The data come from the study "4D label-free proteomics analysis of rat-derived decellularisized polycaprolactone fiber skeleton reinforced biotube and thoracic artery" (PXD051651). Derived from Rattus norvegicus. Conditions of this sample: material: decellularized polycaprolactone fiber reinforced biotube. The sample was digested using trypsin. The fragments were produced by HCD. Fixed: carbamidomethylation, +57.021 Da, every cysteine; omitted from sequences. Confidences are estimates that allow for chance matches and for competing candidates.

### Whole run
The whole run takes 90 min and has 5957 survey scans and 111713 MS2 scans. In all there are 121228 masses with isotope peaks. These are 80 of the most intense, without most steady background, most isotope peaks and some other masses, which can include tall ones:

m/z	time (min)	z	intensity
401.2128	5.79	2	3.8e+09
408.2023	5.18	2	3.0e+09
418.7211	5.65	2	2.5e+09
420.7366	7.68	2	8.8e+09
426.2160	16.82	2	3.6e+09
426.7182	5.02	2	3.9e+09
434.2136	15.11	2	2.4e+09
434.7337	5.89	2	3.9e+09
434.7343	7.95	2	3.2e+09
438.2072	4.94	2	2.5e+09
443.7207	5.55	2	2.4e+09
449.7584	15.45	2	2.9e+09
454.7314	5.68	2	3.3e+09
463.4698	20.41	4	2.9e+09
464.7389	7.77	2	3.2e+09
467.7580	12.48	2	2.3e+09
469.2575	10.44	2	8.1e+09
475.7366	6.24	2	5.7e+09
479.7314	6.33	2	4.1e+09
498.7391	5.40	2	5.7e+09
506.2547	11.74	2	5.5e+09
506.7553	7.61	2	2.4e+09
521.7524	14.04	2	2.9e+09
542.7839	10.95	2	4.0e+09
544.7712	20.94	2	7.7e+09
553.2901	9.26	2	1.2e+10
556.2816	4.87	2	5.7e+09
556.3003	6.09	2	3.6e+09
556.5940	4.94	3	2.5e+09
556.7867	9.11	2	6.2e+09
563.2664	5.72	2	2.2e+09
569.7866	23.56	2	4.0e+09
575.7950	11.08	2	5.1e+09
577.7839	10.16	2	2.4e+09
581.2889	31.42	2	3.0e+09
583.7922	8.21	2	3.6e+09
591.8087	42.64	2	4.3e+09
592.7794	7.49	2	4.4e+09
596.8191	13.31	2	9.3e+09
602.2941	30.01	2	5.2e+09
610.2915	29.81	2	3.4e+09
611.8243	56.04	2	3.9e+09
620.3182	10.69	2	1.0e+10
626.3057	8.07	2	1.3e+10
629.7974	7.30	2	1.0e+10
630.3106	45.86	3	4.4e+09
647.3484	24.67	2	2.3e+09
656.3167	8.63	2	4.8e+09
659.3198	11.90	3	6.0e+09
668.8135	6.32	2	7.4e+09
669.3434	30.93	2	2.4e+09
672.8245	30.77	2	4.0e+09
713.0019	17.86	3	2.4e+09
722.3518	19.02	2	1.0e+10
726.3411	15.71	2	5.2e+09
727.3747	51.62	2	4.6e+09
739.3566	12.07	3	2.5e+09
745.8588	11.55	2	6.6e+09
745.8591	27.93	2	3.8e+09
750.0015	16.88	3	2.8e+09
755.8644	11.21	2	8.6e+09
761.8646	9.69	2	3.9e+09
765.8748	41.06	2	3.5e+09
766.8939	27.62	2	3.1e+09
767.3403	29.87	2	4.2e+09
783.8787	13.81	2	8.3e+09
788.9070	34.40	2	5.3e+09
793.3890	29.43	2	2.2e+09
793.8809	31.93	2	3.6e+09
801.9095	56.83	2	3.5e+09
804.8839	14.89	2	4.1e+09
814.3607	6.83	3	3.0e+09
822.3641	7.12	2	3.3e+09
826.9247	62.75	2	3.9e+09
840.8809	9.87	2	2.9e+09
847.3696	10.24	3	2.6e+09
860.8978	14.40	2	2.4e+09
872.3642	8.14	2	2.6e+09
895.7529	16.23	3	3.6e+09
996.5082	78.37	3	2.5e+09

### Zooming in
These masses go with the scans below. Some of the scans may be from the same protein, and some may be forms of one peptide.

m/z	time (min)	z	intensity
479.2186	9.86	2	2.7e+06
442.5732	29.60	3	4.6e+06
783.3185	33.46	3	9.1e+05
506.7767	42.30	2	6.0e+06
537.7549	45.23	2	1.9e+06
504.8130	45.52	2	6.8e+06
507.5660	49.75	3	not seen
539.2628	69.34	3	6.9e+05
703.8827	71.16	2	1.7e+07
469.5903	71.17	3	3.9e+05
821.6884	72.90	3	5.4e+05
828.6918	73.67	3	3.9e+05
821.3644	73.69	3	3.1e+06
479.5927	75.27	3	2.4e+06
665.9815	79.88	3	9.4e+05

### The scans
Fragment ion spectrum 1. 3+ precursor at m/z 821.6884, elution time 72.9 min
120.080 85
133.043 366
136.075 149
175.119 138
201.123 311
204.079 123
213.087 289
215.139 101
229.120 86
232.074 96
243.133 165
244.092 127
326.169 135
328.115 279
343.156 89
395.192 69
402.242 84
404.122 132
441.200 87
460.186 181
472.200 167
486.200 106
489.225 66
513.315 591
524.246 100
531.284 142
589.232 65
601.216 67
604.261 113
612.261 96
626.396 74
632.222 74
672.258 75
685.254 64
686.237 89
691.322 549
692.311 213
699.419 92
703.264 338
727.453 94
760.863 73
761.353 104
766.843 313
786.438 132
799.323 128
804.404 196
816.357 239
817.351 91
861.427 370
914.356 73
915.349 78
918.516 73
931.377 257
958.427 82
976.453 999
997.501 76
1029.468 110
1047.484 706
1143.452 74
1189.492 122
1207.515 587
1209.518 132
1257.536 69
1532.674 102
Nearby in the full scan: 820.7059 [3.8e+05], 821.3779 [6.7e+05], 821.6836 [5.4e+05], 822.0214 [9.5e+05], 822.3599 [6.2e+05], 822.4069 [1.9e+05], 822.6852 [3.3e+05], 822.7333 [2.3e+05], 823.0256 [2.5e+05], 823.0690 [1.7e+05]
Peak assignments: 175.119 -> y(1), 402.242 -> y(3), 531.284 -> y(4), 691.322 -> y(5), 804.404 -> y(6), 861.427 -> y(7), 976.453 -> y(8), 1047.484 -> y(9), 524.246 -> y(9) 2+, 1207.515 -> y(10), 604.261 -> y(10) 2+, 1532.674 -> y(13), 766.843 -> y(13) 2+, 229.120 -> b(2), 343.156 -> b(3), 472.200 -> b(4), 632.222 -> b(5), 703.264 -> b(6), 816.357 -> b(7), 931.377 -> b(8), 1143.452 -> b(10), 958.427 -> y(8)-H2O, 1029.468 -> y(9)-H2O, 1189.492 -> y(10)-H2O, 685.254 -> b(6)-H2O, 686.237 -> b(6)-NH3, 799.323 -> b(7)-NH3, 914.356 -> b(8)-NH3, 201.123 -> a(2), 204.079 -> int(CA-CO), 213.087 -> int(DP), 232.074 -> int(CA), 244.092 -> int(NE), 326.169 -> int(LDP), 328.115 -> int(DPD), 404.122 -> int(NEC), 460.186 -> int(CALD), 486.200 -> int(PDIC), 672.258 -> int(PDICAN(+0.98)), 133.043 -> C(cam) immonium
Best match: DINECALDPDICAN(+0.98)GICENLR (confident, 99%)

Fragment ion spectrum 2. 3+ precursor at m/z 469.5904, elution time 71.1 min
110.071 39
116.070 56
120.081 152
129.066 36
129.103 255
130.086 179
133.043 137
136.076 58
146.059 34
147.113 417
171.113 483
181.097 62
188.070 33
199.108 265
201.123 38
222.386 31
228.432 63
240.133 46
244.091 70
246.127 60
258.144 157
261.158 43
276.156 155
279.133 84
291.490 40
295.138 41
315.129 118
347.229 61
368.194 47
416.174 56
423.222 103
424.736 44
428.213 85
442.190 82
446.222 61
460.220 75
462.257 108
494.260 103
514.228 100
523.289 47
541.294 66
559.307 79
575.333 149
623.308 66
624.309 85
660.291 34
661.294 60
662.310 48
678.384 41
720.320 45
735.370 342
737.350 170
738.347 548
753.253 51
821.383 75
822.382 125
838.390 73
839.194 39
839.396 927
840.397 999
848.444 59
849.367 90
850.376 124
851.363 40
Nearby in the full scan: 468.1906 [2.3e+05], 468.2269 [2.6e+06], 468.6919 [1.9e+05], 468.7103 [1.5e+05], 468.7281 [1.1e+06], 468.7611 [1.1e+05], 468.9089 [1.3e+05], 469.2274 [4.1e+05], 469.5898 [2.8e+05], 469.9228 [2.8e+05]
Peak assignments: 147.113 -> y(1), 347.229 -> y(3), 462.257 -> y(4), 575.333 -> y(5), 735.370 -> y(6), 368.194 -> y(6) 2+, 848.444 -> y(7), 424.736 -> y(7) 2+, 201.123 -> b(2), 446.222 -> b(5), 559.307 -> b(6), 129.103 -> y(1)-H2O, 130.086 -> y(1)-NH3, 428.213 -> b(5)-H2O, 541.294 -> b(6)-H2O, 133.043 -> C(cam) immonium
Best match: LSSTGLICIDSLK (confident, 99%)

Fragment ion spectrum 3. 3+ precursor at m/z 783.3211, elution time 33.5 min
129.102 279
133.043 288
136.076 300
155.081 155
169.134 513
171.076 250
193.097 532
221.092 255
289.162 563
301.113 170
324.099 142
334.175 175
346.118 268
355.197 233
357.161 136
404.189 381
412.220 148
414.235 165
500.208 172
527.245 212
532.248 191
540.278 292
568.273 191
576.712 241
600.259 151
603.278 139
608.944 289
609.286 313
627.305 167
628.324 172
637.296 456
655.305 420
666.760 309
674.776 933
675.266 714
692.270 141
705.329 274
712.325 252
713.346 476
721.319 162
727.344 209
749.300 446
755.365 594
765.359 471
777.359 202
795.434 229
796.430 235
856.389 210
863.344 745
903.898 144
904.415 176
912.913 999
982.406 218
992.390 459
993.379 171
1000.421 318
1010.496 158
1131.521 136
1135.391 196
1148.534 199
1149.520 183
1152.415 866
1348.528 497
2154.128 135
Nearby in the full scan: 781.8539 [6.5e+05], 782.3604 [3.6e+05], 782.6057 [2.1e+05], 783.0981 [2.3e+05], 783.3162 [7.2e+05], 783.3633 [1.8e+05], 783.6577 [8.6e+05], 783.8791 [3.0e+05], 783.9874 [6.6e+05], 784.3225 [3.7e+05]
Peak assignments: 289.162 -> y(3), 404.189 -> y(4), 532.248 -> y(5), 749.300 -> y(7), 863.344 -> y(8), 992.390 -> y(9), 1152.415 -> y(10), 576.712 -> y(10) 2+, 1348.528 -> y(12), 674.776 -> y(12) 2+, 221.092 -> b(2), 334.175 -> b(3), 655.305 -> b(6), 1000.421 -> b(9), 1135.391 -> y(10)-NH3, 637.296 -> b(6)-H2O, 982.406 -> b(9)-H2O, 193.097 -> a(2), 301.113 -> int(ENG), 324.099 -> int(YC), 346.118 -> int(CGQ), 357.161 -> int(PVC), 133.043 -> C(cam) immonium, 136.076 -> Y immonium
Best match: GYIGTYCGQPVCENGCQN(+0.98)GGR (confident, 99%)

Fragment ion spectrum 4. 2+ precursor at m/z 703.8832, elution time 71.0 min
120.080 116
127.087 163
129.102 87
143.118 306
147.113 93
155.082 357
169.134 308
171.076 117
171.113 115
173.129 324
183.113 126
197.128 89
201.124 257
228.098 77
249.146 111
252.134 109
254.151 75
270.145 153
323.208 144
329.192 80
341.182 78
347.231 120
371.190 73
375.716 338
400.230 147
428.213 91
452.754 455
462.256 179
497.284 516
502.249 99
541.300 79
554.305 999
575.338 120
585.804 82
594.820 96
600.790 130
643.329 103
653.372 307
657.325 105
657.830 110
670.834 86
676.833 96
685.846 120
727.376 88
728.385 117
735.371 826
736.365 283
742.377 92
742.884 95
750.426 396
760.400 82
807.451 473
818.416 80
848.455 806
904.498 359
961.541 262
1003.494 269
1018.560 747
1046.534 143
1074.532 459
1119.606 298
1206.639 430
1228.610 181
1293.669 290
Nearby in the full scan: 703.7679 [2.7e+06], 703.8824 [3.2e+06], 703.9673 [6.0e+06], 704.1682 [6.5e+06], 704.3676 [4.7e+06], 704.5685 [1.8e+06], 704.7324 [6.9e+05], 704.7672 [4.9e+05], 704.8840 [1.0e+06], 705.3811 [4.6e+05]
Same neutral mass as scan 2, at another charge and at about the same time. Shared peaks include that scan's b(2), y(1), y(3), y(4), y(5), y(6) and y(7).
Peak assignments: 147.113 -> y(1), 347.231 -> y(3), 462.256 -> y(4), 575.338 -> y(5), 735.371 -> y(6), 848.455 -> y(7), 961.541 -> y(8), 1018.560 -> y(9), 1119.606 -> y(10), 1206.639 -> y(11), 1293.669 -> y(12), 201.124 -> b(2), 129.102 -> y(1)-H2O, 594.820 -> y(11)-H2O 2+, 183.113 -> b(2)-H2O, 270.145 -> b(3)-H2O, 371.190 -> b(4)-H2O, 428.213 -> b(5)-H2O, 541.300 -> b(6)-H2O, 173.129 -> a(2)
Best match: LSSTGLICIDSLK (confident, 99%)

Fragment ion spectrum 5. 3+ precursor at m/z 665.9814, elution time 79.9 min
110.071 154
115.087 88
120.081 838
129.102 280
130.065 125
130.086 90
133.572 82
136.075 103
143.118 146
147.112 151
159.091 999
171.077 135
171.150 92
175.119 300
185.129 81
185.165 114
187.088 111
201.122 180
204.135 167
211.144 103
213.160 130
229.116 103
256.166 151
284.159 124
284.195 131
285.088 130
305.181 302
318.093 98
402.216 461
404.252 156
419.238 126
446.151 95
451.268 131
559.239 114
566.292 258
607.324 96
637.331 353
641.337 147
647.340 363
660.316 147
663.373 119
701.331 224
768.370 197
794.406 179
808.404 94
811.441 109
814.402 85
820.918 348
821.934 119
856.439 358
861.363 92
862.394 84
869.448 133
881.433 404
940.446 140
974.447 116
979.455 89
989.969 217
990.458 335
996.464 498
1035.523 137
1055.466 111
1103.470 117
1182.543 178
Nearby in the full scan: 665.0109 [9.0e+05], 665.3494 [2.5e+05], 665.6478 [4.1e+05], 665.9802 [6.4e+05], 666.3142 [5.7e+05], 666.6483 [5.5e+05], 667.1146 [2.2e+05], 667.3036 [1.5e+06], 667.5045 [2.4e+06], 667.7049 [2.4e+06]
Peak assignments: 147.112 -> y(1), 204.135 -> y(2), 305.181 -> y(3), 404.252 -> y(4), 647.340 -> y(6), 794.406 -> y(7), 881.433 -> y(8), 996.464 -> y(9), 1182.543 -> y(10), 256.166 -> b(3), 814.402 -> b(8), 129.102 -> y(1)-H2O, 130.086 -> y(1)-NH3, 115.087 -> a(2), 318.093 -> int(SDD), 446.151 -> int(QSDD), 120.081 -> F immonium, 159.091 -> W immonium
Best match: AAIQSDDLWDSFNEVTGK (confident, 99%)

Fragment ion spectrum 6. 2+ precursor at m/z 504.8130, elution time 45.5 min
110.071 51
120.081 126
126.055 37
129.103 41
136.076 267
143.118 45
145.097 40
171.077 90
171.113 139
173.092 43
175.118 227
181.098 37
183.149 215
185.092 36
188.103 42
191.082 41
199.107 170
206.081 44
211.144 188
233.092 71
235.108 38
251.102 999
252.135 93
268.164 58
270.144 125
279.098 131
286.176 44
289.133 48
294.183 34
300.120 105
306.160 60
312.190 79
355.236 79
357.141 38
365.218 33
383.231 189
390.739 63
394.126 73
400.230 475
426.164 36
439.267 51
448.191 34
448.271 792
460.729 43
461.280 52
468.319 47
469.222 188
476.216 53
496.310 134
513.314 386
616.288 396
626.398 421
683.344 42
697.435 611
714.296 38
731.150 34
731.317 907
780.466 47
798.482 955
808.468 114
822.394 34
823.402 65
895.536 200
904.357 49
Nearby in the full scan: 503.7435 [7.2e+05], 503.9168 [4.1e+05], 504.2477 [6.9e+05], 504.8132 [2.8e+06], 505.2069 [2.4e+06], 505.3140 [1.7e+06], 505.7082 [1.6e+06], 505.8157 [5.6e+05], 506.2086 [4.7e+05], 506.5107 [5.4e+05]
Peak assignments: 175.118 -> y(1), 400.230 -> y(3), 513.314 -> y(4), 626.398 -> y(5), 697.435 -> y(6), 798.482 -> y(7), 895.536 -> y(8), 448.271 -> y(8) 2+, 211.144 -> b(2), 312.190 -> b(3), 383.231 -> b(4), 496.310 -> b(5), 780.466 -> y(7)-H2O, 390.739 -> y(7)-H2O 2+, 439.267 -> y(8)-H2O 2+, 294.183 -> b(3)-H2O, 365.218 -> b(4)-H2O, 183.149 -> a(2), 355.236 -> a(4), 468.319 -> a(5), 145.097 -> int(TA-CO), 171.113 -> int(PT-CO), 173.092 -> int(TA), 181.098 -> int(PT-H2O), 199.107 -> int(PT), 252.135 -> int(PTA-H2O), 268.164 -> int(TAI-H2O), 270.144 -> int(PTA), 286.176 -> int(TAI)
Best match: LPTAIIPQR (confident, 99%)

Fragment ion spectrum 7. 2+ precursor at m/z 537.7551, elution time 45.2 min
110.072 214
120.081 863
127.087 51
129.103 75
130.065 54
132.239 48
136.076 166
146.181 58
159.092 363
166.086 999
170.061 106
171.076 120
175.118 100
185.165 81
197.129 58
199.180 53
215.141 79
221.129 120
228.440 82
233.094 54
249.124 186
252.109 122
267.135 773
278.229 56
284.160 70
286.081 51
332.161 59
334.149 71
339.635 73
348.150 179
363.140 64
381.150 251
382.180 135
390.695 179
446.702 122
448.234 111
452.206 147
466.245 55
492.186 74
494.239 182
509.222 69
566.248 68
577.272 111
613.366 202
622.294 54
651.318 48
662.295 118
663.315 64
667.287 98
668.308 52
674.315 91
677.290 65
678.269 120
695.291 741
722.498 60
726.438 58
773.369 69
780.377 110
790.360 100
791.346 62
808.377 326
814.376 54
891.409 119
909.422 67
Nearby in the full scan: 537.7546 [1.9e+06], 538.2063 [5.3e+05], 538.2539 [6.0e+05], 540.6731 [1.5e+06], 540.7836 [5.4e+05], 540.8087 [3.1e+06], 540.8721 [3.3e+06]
Peak assignments: 166.086 -> y(1), 267.135 -> y(2), 452.206 -> b(3), 566.248 -> b(4), 695.291 -> b(5), 348.150 -> b(5) 2+, 808.377 -> b(6), 909.422 -> b(7), 249.124 -> y(2)-H2O, 678.269 -> b(5)-NH3, 339.635 -> b(5)-NH3 2+, 790.360 -> b(6)-H2O, 791.346 -> b(6)-NH3, 891.409 -> b(7)-H2O, 446.702 -> b(7)-NH3 2+, 780.377 -> a(6), 197.129 -> int(IT-H2O), 215.141 -> int(IT), 252.109 -> int(HN), 363.140 -> int(HNE-H2O), 381.150 -> int(HNE), 494.239 -> int(HNEI), 110.072 -> H immonium, 120.081 -> F immonium, 159.092 -> W immonium
Best match: WQHNEITF (confident, 98%)

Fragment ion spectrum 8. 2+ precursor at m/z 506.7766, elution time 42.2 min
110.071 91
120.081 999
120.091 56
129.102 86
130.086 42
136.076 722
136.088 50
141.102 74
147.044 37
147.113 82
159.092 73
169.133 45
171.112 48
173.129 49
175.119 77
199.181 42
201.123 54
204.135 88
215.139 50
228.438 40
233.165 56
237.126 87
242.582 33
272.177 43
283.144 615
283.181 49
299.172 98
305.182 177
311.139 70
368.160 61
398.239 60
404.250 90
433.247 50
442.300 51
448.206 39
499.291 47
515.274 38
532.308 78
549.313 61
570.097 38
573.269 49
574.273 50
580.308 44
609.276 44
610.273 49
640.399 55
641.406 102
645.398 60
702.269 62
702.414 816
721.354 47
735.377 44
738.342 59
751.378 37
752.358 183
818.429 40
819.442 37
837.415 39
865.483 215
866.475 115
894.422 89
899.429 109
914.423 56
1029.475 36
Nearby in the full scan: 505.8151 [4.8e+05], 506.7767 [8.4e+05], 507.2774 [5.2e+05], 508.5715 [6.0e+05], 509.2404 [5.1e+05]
Peak assignments: 147.113 -> y(1), 204.135 -> y(2), 305.182 -> y(3), 404.250 -> y(4), 532.308 -> y(5), 645.398 -> y(6), 702.414 -> y(7), 865.483 -> y(8), 433.247 -> y(8) 2+, 311.139 -> b(2), 368.160 -> b(3), 129.102 -> y(1)-H2O, 130.086 -> y(1)-NH3, 283.144 -> a(2), 171.112 -> int(GL), 173.129 -> int(VT-CO), 201.123 -> int(VT), 299.172 -> int(GLQ), 398.239 -> int(GLQV), 120.081 -> F immonium, 136.076 -> Y immonium
Best match: FYGLQVTGK (confident, 99%)

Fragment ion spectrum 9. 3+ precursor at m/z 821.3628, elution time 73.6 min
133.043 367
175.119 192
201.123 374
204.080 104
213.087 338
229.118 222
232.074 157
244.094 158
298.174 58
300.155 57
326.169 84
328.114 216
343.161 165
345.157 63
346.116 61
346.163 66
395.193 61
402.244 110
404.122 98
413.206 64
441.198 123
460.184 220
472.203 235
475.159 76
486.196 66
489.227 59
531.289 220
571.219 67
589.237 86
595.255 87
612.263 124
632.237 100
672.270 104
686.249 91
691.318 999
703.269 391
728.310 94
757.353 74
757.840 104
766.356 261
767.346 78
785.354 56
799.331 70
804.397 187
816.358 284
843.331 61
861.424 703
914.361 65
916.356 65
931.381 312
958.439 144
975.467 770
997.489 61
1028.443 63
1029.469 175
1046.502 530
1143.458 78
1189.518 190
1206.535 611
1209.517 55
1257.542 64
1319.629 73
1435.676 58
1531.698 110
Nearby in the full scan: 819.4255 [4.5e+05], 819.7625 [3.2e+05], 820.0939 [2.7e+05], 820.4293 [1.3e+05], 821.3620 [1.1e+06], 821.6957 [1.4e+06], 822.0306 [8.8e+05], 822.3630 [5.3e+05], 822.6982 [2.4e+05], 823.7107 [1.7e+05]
Against scan 1, this peptide measures about 0.98 Da lighter. Recurring here: scan 1's b(8), b(10), y(1), y(3), y(4), y(5), y(6) and y(7). Moved by the same mass, divided by the ion's charge: that scan's y(8) to 975.467, y(9) to 1046.502, y(10) to 1206.535, y(13) to 1531.698, y(13) 2+ to 766.356.
Peak assignments: 175.119 -> y(1), 402.244 -> y(3), 531.289 -> y(4), 691.318 -> y(5), 346.163 -> y(5) 2+, 804.397 -> y(6), 861.424 -> y(7), 975.467 -> y(8), 1046.502 -> y(9), 1206.535 -> y(10), 1319.629 -> y(11), 1531.698 -> y(13), 766.356 -> y(13) 2+, 229.118 -> b(2), 343.161 -> b(3), 472.203 -> b(4), 632.237 -> b(5), 703.269 -> b(6), 816.358 -> b(7), 931.381 -> b(8), 1028.443 -> b(9), 1143.458 -> b(10), 958.439 -> y(8)-NH3, 1029.469 -> y(9)-NH3, 1189.518 -> y(10)-NH3, 595.255 -> y(10)-NH3 2+, 757.353 -> y(13)-H2O 2+, 757.840 -> y(13)-NH3 2+, 686.249 -> b(6)-NH3, 799.331 -> b(7)-NH3, 914.361 -> b(8)-NH3, 201.123 -> a(2), 204.080 -> int(CA-CO), 213.087 -> int(DP), 232.074 -> int(CA), 244.094 -> int(NE), 300.155 -> int(ALD), 326.169 -> int(LDP), 328.114 -> int(DPD), 345.157 -> int(CAL), 346.116 -> int(CAN), 404.122 -> int(NEC), 441.198 -> int(LDPD), 460.184 -> int(CALD), 475.159 -> int(NECA), 133.043 -> C(cam) immonium
Best match: DINECALDPDICANGICENLR (confident, 99%)

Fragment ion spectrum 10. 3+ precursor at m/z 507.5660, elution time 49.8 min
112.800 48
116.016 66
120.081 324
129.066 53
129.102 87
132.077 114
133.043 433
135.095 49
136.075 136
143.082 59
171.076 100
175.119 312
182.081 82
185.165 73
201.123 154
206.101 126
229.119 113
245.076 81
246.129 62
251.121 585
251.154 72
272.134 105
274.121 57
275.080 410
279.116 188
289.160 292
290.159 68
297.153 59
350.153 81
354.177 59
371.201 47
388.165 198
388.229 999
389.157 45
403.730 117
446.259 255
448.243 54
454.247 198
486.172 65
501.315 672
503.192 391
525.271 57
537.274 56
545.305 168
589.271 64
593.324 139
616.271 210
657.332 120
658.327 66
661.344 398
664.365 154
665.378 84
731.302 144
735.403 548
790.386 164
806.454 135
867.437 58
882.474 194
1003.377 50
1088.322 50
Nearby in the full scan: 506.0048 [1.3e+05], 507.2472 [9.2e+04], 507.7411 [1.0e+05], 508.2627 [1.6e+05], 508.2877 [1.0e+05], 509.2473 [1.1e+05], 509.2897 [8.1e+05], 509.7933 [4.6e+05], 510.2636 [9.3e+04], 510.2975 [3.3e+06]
Peak assignments: 175.119 -> y(1), 289.160 -> y(2), 388.229 -> y(3), 501.315 -> y(4), 661.344 -> y(5), 790.386 -> y(6), 275.080 -> b(2), 388.165 -> b(3), 503.192 -> b(4), 616.271 -> b(5), 731.302 -> b(6), 272.134 -> y(2)-NH3, 371.201 -> y(3)-NH3, 201.123 -> int(ID-CO), 229.119 -> int(ID), 245.076 -> int(DE), 246.129 -> int(CI-CO), 274.121 -> int(CI), 133.043 -> C(cam) immonium
Best match: NCIDIDECLVNR (confident, 99%)
Further peaks fit a co-eluting peptide: MFAAFPTTK (2+), giving 279.116 -> b(2), 350.153 -> b(3), 446.259 -> y(4), 593.324 -> y(5), 664.365 -> y(6), 735.403 -> y(7), 882.474 -> y(8)

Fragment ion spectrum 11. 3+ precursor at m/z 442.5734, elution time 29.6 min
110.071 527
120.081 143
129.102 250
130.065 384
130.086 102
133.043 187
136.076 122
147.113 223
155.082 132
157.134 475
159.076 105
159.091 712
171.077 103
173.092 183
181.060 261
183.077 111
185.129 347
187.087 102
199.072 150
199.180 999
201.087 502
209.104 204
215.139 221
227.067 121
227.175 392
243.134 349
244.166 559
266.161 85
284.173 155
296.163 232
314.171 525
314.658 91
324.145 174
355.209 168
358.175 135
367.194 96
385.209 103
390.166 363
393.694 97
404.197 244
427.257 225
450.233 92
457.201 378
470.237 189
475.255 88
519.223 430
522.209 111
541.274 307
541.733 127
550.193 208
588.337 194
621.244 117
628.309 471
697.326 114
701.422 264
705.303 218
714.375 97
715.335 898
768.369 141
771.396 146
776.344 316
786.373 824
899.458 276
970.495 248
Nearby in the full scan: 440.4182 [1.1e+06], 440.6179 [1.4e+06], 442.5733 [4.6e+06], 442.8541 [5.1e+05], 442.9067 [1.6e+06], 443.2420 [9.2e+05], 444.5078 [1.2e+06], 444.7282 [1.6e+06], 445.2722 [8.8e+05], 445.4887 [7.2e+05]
Peak assignments: 147.113 -> y(1), 284.173 -> y(2), 355.209 -> y(3), 470.237 -> y(4), 541.274 -> y(5), 628.309 -> y(6), 314.658 -> y(6) 2+, 715.335 -> y(7), 358.175 -> y(7) 2+, 786.373 -> y(8), 393.694 -> y(8) 2+, 899.458 -> y(9), 450.233 -> y(9) 2+, 970.495 -> y(10), 227.175 -> b(2), 427.257 -> b(4), 129.102 -> y(1)-H2O, 130.086 -> y(1)-NH3, 266.161 -> y(2)-H2O, 697.326 -> y(7)-H2O, 768.369 -> y(8)-H2O, 199.180 -> a(2), 296.163 -> int(LEA-H2O), 314.171 -> int(LEA), 385.209 -> int(EALA), 110.071 -> H immonium
Best match: ILEALASSADAHK (confident, 99%)

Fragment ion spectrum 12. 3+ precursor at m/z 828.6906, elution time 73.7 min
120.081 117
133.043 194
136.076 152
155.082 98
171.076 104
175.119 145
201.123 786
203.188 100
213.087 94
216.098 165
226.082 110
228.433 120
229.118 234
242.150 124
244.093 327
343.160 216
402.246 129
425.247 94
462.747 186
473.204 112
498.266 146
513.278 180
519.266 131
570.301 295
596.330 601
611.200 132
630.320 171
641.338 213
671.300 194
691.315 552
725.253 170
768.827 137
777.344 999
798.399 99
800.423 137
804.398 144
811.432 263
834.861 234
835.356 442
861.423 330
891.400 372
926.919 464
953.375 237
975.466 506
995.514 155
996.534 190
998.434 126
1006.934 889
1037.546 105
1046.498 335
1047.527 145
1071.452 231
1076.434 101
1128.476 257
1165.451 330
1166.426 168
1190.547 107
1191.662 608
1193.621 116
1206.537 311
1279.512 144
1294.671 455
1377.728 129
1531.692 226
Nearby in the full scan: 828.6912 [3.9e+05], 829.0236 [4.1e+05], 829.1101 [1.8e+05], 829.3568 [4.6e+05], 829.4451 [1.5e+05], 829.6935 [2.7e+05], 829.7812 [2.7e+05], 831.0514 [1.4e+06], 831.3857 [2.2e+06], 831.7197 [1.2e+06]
Relative to scan 9, this peptide measures about 21.98 Da heavier. The peaks in common include that scan's y(3), y(5), y(6), y(7), y(8), y(9), y(10) and y(13). Moved by the same mass: that scan's b(8) to 953.375, b(10) to 1165.451.
Peak assignments: 175.119 -> y(1), 402.246 -> y(3), 691.315 -> y(5), 804.398 -> y(6), 861.423 -> y(7), 975.466 -> y(8), 1046.498 -> y(9), 1206.537 -> y(10), 1531.692 -> y(13), 834.861 -> y(14) 2+, 891.400 -> y(15) 2+, 926.919 -> y(16) 2+, 1006.934 -> y(17) 2+, 1071.452 -> y(18) 2+, 1128.476 -> y(19) 2+, 229.118 -> b(2), 343.160 -> b(3), 953.375 -> b(8), 1165.451 -> b(10), 513.278 -> y(4)-H2O, 998.434 -> y(17)-NH3 2+, 201.123 -> a(2), 213.087 -> int(PD), 216.098 -> int(NE-CO), 226.082 -> int(NE-H2O), 244.093 -> int(NE), 133.043 -> C(cam) immonium, 835.356 -> y(14) 2+ M+1
Best match: DINECALDPDICANGICENLR + a sodium ion in place of a proton (+21.982 Da) (site open) (probable, 90%)

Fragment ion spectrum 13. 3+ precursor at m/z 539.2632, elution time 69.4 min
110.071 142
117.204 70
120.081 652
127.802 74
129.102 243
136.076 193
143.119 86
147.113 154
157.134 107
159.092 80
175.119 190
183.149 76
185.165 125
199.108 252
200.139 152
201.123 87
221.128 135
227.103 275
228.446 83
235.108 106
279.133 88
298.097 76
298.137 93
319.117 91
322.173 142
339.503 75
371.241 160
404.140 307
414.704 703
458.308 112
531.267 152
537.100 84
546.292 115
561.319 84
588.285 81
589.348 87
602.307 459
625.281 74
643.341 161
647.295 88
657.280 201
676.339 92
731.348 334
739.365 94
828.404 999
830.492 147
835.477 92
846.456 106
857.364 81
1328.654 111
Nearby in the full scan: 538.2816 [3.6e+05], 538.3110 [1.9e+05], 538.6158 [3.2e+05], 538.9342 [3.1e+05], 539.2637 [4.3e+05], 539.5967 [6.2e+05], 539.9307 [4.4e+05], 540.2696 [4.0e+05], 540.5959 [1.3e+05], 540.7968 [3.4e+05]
Peak assignments: 175.119 -> y(1), 371.241 -> y(3), 531.267 -> y(4), 602.307 -> y(5), 731.348 -> y(6), 828.404 -> y(7), 414.704 -> y(7) 2+, 404.140 -> b(3), 657.280 -> b(6)-H2O, 319.117 -> a(2), 199.108 -> int(PE-CO), 227.103 -> int(PE), 298.137 -> int(PEA), 159.092 -> W immonium
Best match: CWGIGTIPEACPVR (confident, 99%)

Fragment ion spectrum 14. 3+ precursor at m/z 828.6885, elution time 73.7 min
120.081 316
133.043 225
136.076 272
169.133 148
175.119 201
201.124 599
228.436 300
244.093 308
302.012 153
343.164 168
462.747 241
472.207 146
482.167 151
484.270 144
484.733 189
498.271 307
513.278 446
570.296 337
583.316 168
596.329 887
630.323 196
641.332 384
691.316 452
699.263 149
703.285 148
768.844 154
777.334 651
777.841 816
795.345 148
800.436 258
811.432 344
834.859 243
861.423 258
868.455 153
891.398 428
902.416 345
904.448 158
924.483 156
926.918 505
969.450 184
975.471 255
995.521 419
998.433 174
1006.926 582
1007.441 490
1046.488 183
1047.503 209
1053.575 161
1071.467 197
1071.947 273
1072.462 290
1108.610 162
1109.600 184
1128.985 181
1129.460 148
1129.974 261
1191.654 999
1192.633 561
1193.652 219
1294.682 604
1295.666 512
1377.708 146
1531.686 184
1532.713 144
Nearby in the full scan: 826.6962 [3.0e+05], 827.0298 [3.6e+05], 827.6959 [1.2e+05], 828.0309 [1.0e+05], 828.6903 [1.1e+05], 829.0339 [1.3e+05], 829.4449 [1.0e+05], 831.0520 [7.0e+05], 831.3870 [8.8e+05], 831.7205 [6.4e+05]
The same precursor as scan 12 and at about the same time. A modification may sit on another residue here, which would move the fragments between the two sites. Recurring here: that scan's y(7), y(8), y(9), y(14) 2+, y(15) 2+, y(16) 2+, y(17) 2+ and y(18) 2+.
Peak assignments: 175.119 -> y(1), 691.316 -> y(5), 861.423 -> y(7), 975.471 -> y(8), 1046.488 -> y(9), 777.334 -> y(13) 2+, 834.859 -> y(14) 2+, 891.398 -> y(15) 2+, 926.918 -> y(16) 2+, 1006.926 -> y(17) 2+, 1071.467 -> y(18) 2+, 343.164 -> b(3), 472.207 -> b(4), 703.285 -> b(6), 513.278 -> y(4)-H2O, 768.844 -> y(13)-NH3 2+, 998.433 -> y(17)-NH3 2+, 201.124 -> a(2), 482.167 -> int(D(+21.98)ICA), 133.043 -> C(cam) immonium, 777.841 -> y(13) 2+ M+1
Best match: DINECALDPDICANGICENLR + a sodium ion in place of a proton (+21.982 Da) (site open) (probable, 90%)

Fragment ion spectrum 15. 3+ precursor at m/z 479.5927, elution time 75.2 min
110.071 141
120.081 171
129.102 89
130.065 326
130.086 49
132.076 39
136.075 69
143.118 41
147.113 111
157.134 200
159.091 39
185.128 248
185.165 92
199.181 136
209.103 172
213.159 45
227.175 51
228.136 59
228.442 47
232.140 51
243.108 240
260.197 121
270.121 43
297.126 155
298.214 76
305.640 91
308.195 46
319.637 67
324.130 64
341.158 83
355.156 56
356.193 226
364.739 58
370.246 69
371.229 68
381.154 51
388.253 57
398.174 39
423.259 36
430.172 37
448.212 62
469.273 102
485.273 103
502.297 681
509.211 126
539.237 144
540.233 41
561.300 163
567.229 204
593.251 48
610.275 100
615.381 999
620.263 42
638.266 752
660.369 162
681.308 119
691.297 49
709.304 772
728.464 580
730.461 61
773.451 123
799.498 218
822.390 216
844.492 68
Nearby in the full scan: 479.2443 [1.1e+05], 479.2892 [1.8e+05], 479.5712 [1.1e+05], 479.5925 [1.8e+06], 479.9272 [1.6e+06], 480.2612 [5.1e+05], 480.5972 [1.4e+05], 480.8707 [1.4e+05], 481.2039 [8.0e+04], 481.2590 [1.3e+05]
Peak assignments: 147.113 -> y(1), 260.197 -> y(2), 388.253 -> y(3), 502.297 -> y(4), 615.381 -> y(5), 308.195 -> y(5) 2+, 728.464 -> y(6), 364.739 -> y(6) 2+, 799.498 -> y(7), 209.103 -> b(2), 324.130 -> b(3), 381.154 -> b(4), 567.229 -> b(5), 638.266 -> b(6), 319.637 -> b(6) 2+, 709.304 -> b(7), 355.156 -> b(7) 2+, 822.390 -> b(8), 129.102 -> y(1)-H2O, 130.086 -> y(1)-NH3, 370.246 -> y(3)-H2O, 371.229 -> y(3)-NH3, 485.273 -> y(4)-NH3, 620.263 -> b(6)-H2O, 691.297 -> b(7)-H2O, 539.237 -> a(5), 610.275 -> a(6), 681.308 -> a(7), 157.134 -> int(AL-CO), 185.128 -> int(AL), 199.181 -> int(LI-CO), 227.175 -> int(LI), 228.136 -> int(IN), 243.108 -> int(NQ), 298.214 -> int(ALI), 356.193 -> int(INQ), 430.172 -> int(DGWA), 469.273 -> int(LINQ), 110.071 -> H immonium, 159.091 -> W immonium
Best match: AHDGWAALINQLK (confident, 99%)

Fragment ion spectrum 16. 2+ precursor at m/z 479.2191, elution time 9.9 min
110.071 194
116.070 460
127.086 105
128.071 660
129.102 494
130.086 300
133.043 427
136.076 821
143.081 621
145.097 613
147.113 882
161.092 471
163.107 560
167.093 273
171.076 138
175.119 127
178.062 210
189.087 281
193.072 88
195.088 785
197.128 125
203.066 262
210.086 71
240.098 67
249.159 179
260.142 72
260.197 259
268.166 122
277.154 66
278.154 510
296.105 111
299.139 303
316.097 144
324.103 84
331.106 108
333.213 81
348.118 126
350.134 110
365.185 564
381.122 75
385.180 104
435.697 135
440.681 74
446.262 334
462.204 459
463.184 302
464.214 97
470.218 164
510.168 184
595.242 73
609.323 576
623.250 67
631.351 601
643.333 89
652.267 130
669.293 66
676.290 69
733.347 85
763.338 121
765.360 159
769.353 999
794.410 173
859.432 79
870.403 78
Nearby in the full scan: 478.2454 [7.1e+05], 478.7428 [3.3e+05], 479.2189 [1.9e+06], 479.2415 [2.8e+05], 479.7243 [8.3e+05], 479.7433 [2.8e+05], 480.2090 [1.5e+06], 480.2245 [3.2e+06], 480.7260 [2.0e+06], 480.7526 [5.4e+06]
Peak assignments: 147.113 -> y(1), 260.197 -> y(2), 446.262 -> y(4), 609.323 -> y(5), 769.353 -> y(6), 385.180 -> y(6) 2+, 870.403 -> y(7), 189.087 -> b(2), 129.102 -> y(1)-H2O, 130.086 -> y(1)-NH3, 171.076 -> b(2)-H2O, 331.106 -> b(3)-H2O, 161.092 -> a(2), 470.218 -> prec-H2O 2+, 350.134 -> int(YGE), 381.122 -> int(CYG), 510.168 -> int(CYGE), 133.043 -> C(cam) immonium, 136.076 -> Y immonium
Best match: STCYGEIK (probable, 95%)

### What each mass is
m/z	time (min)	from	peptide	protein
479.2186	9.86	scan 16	STCYGEIK	Fbn2
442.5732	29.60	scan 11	ILEALASSADAHK	Lnpep
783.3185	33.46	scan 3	GYIGTYCGQPVCENGCQN(+0.98)GGR	Fbn2
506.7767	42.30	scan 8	FYGLQVTGK	Mmp14
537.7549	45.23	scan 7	WQHNEITF	Mmp14
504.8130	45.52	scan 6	LPTAIIPQR	Lnpep
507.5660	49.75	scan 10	NCIDIDECLVNR	Fbn2
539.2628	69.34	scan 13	CWGIGTIPEACPVR	Fbn2
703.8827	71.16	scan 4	LSSTGLICIDSLK	Fbn2
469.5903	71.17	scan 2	LSSTGLICIDSLK	Fbn2
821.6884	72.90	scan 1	DINECALDPDICAN(+0.98)GICENLR	Fbn2
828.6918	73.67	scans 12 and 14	DINECALDPDICANGICENLR with a sodium ion in place of a proton (+21.982 Da) (unlocalised)	Fbn2
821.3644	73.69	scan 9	DINECALDPDICANGICENLR	Fbn2
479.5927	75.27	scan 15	AHDGWAALINQLK	Lnpep
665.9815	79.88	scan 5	AAIQSDDLWDSFNEVTGK	Lnpep

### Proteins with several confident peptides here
- Scans 1, 2, 3, 4, 9, 10, 12, 13, 14 and 16: 6 peptides of Fibrillin-2 (Fbn2, F1M5Q4). These scans cover residues 169-189, 395-408, 697-704, 761-781, 800-811 and 876-888 of its 2907 residues.
- Scans 5, 6, 11 and 15: 4 peptides of Leucyl-cystinyl aminopeptidase (Lnpep, P97629). These scans cover residues 168-176, 582-599, 705-717 and 893-905 of its 1025 residues.
- Scans 7 and 8: 2 peptides of Matrix metalloproteinase-14 (Mmp14, Q10739). These scans cover residues 71-79 and 119-126 of its 582 residues.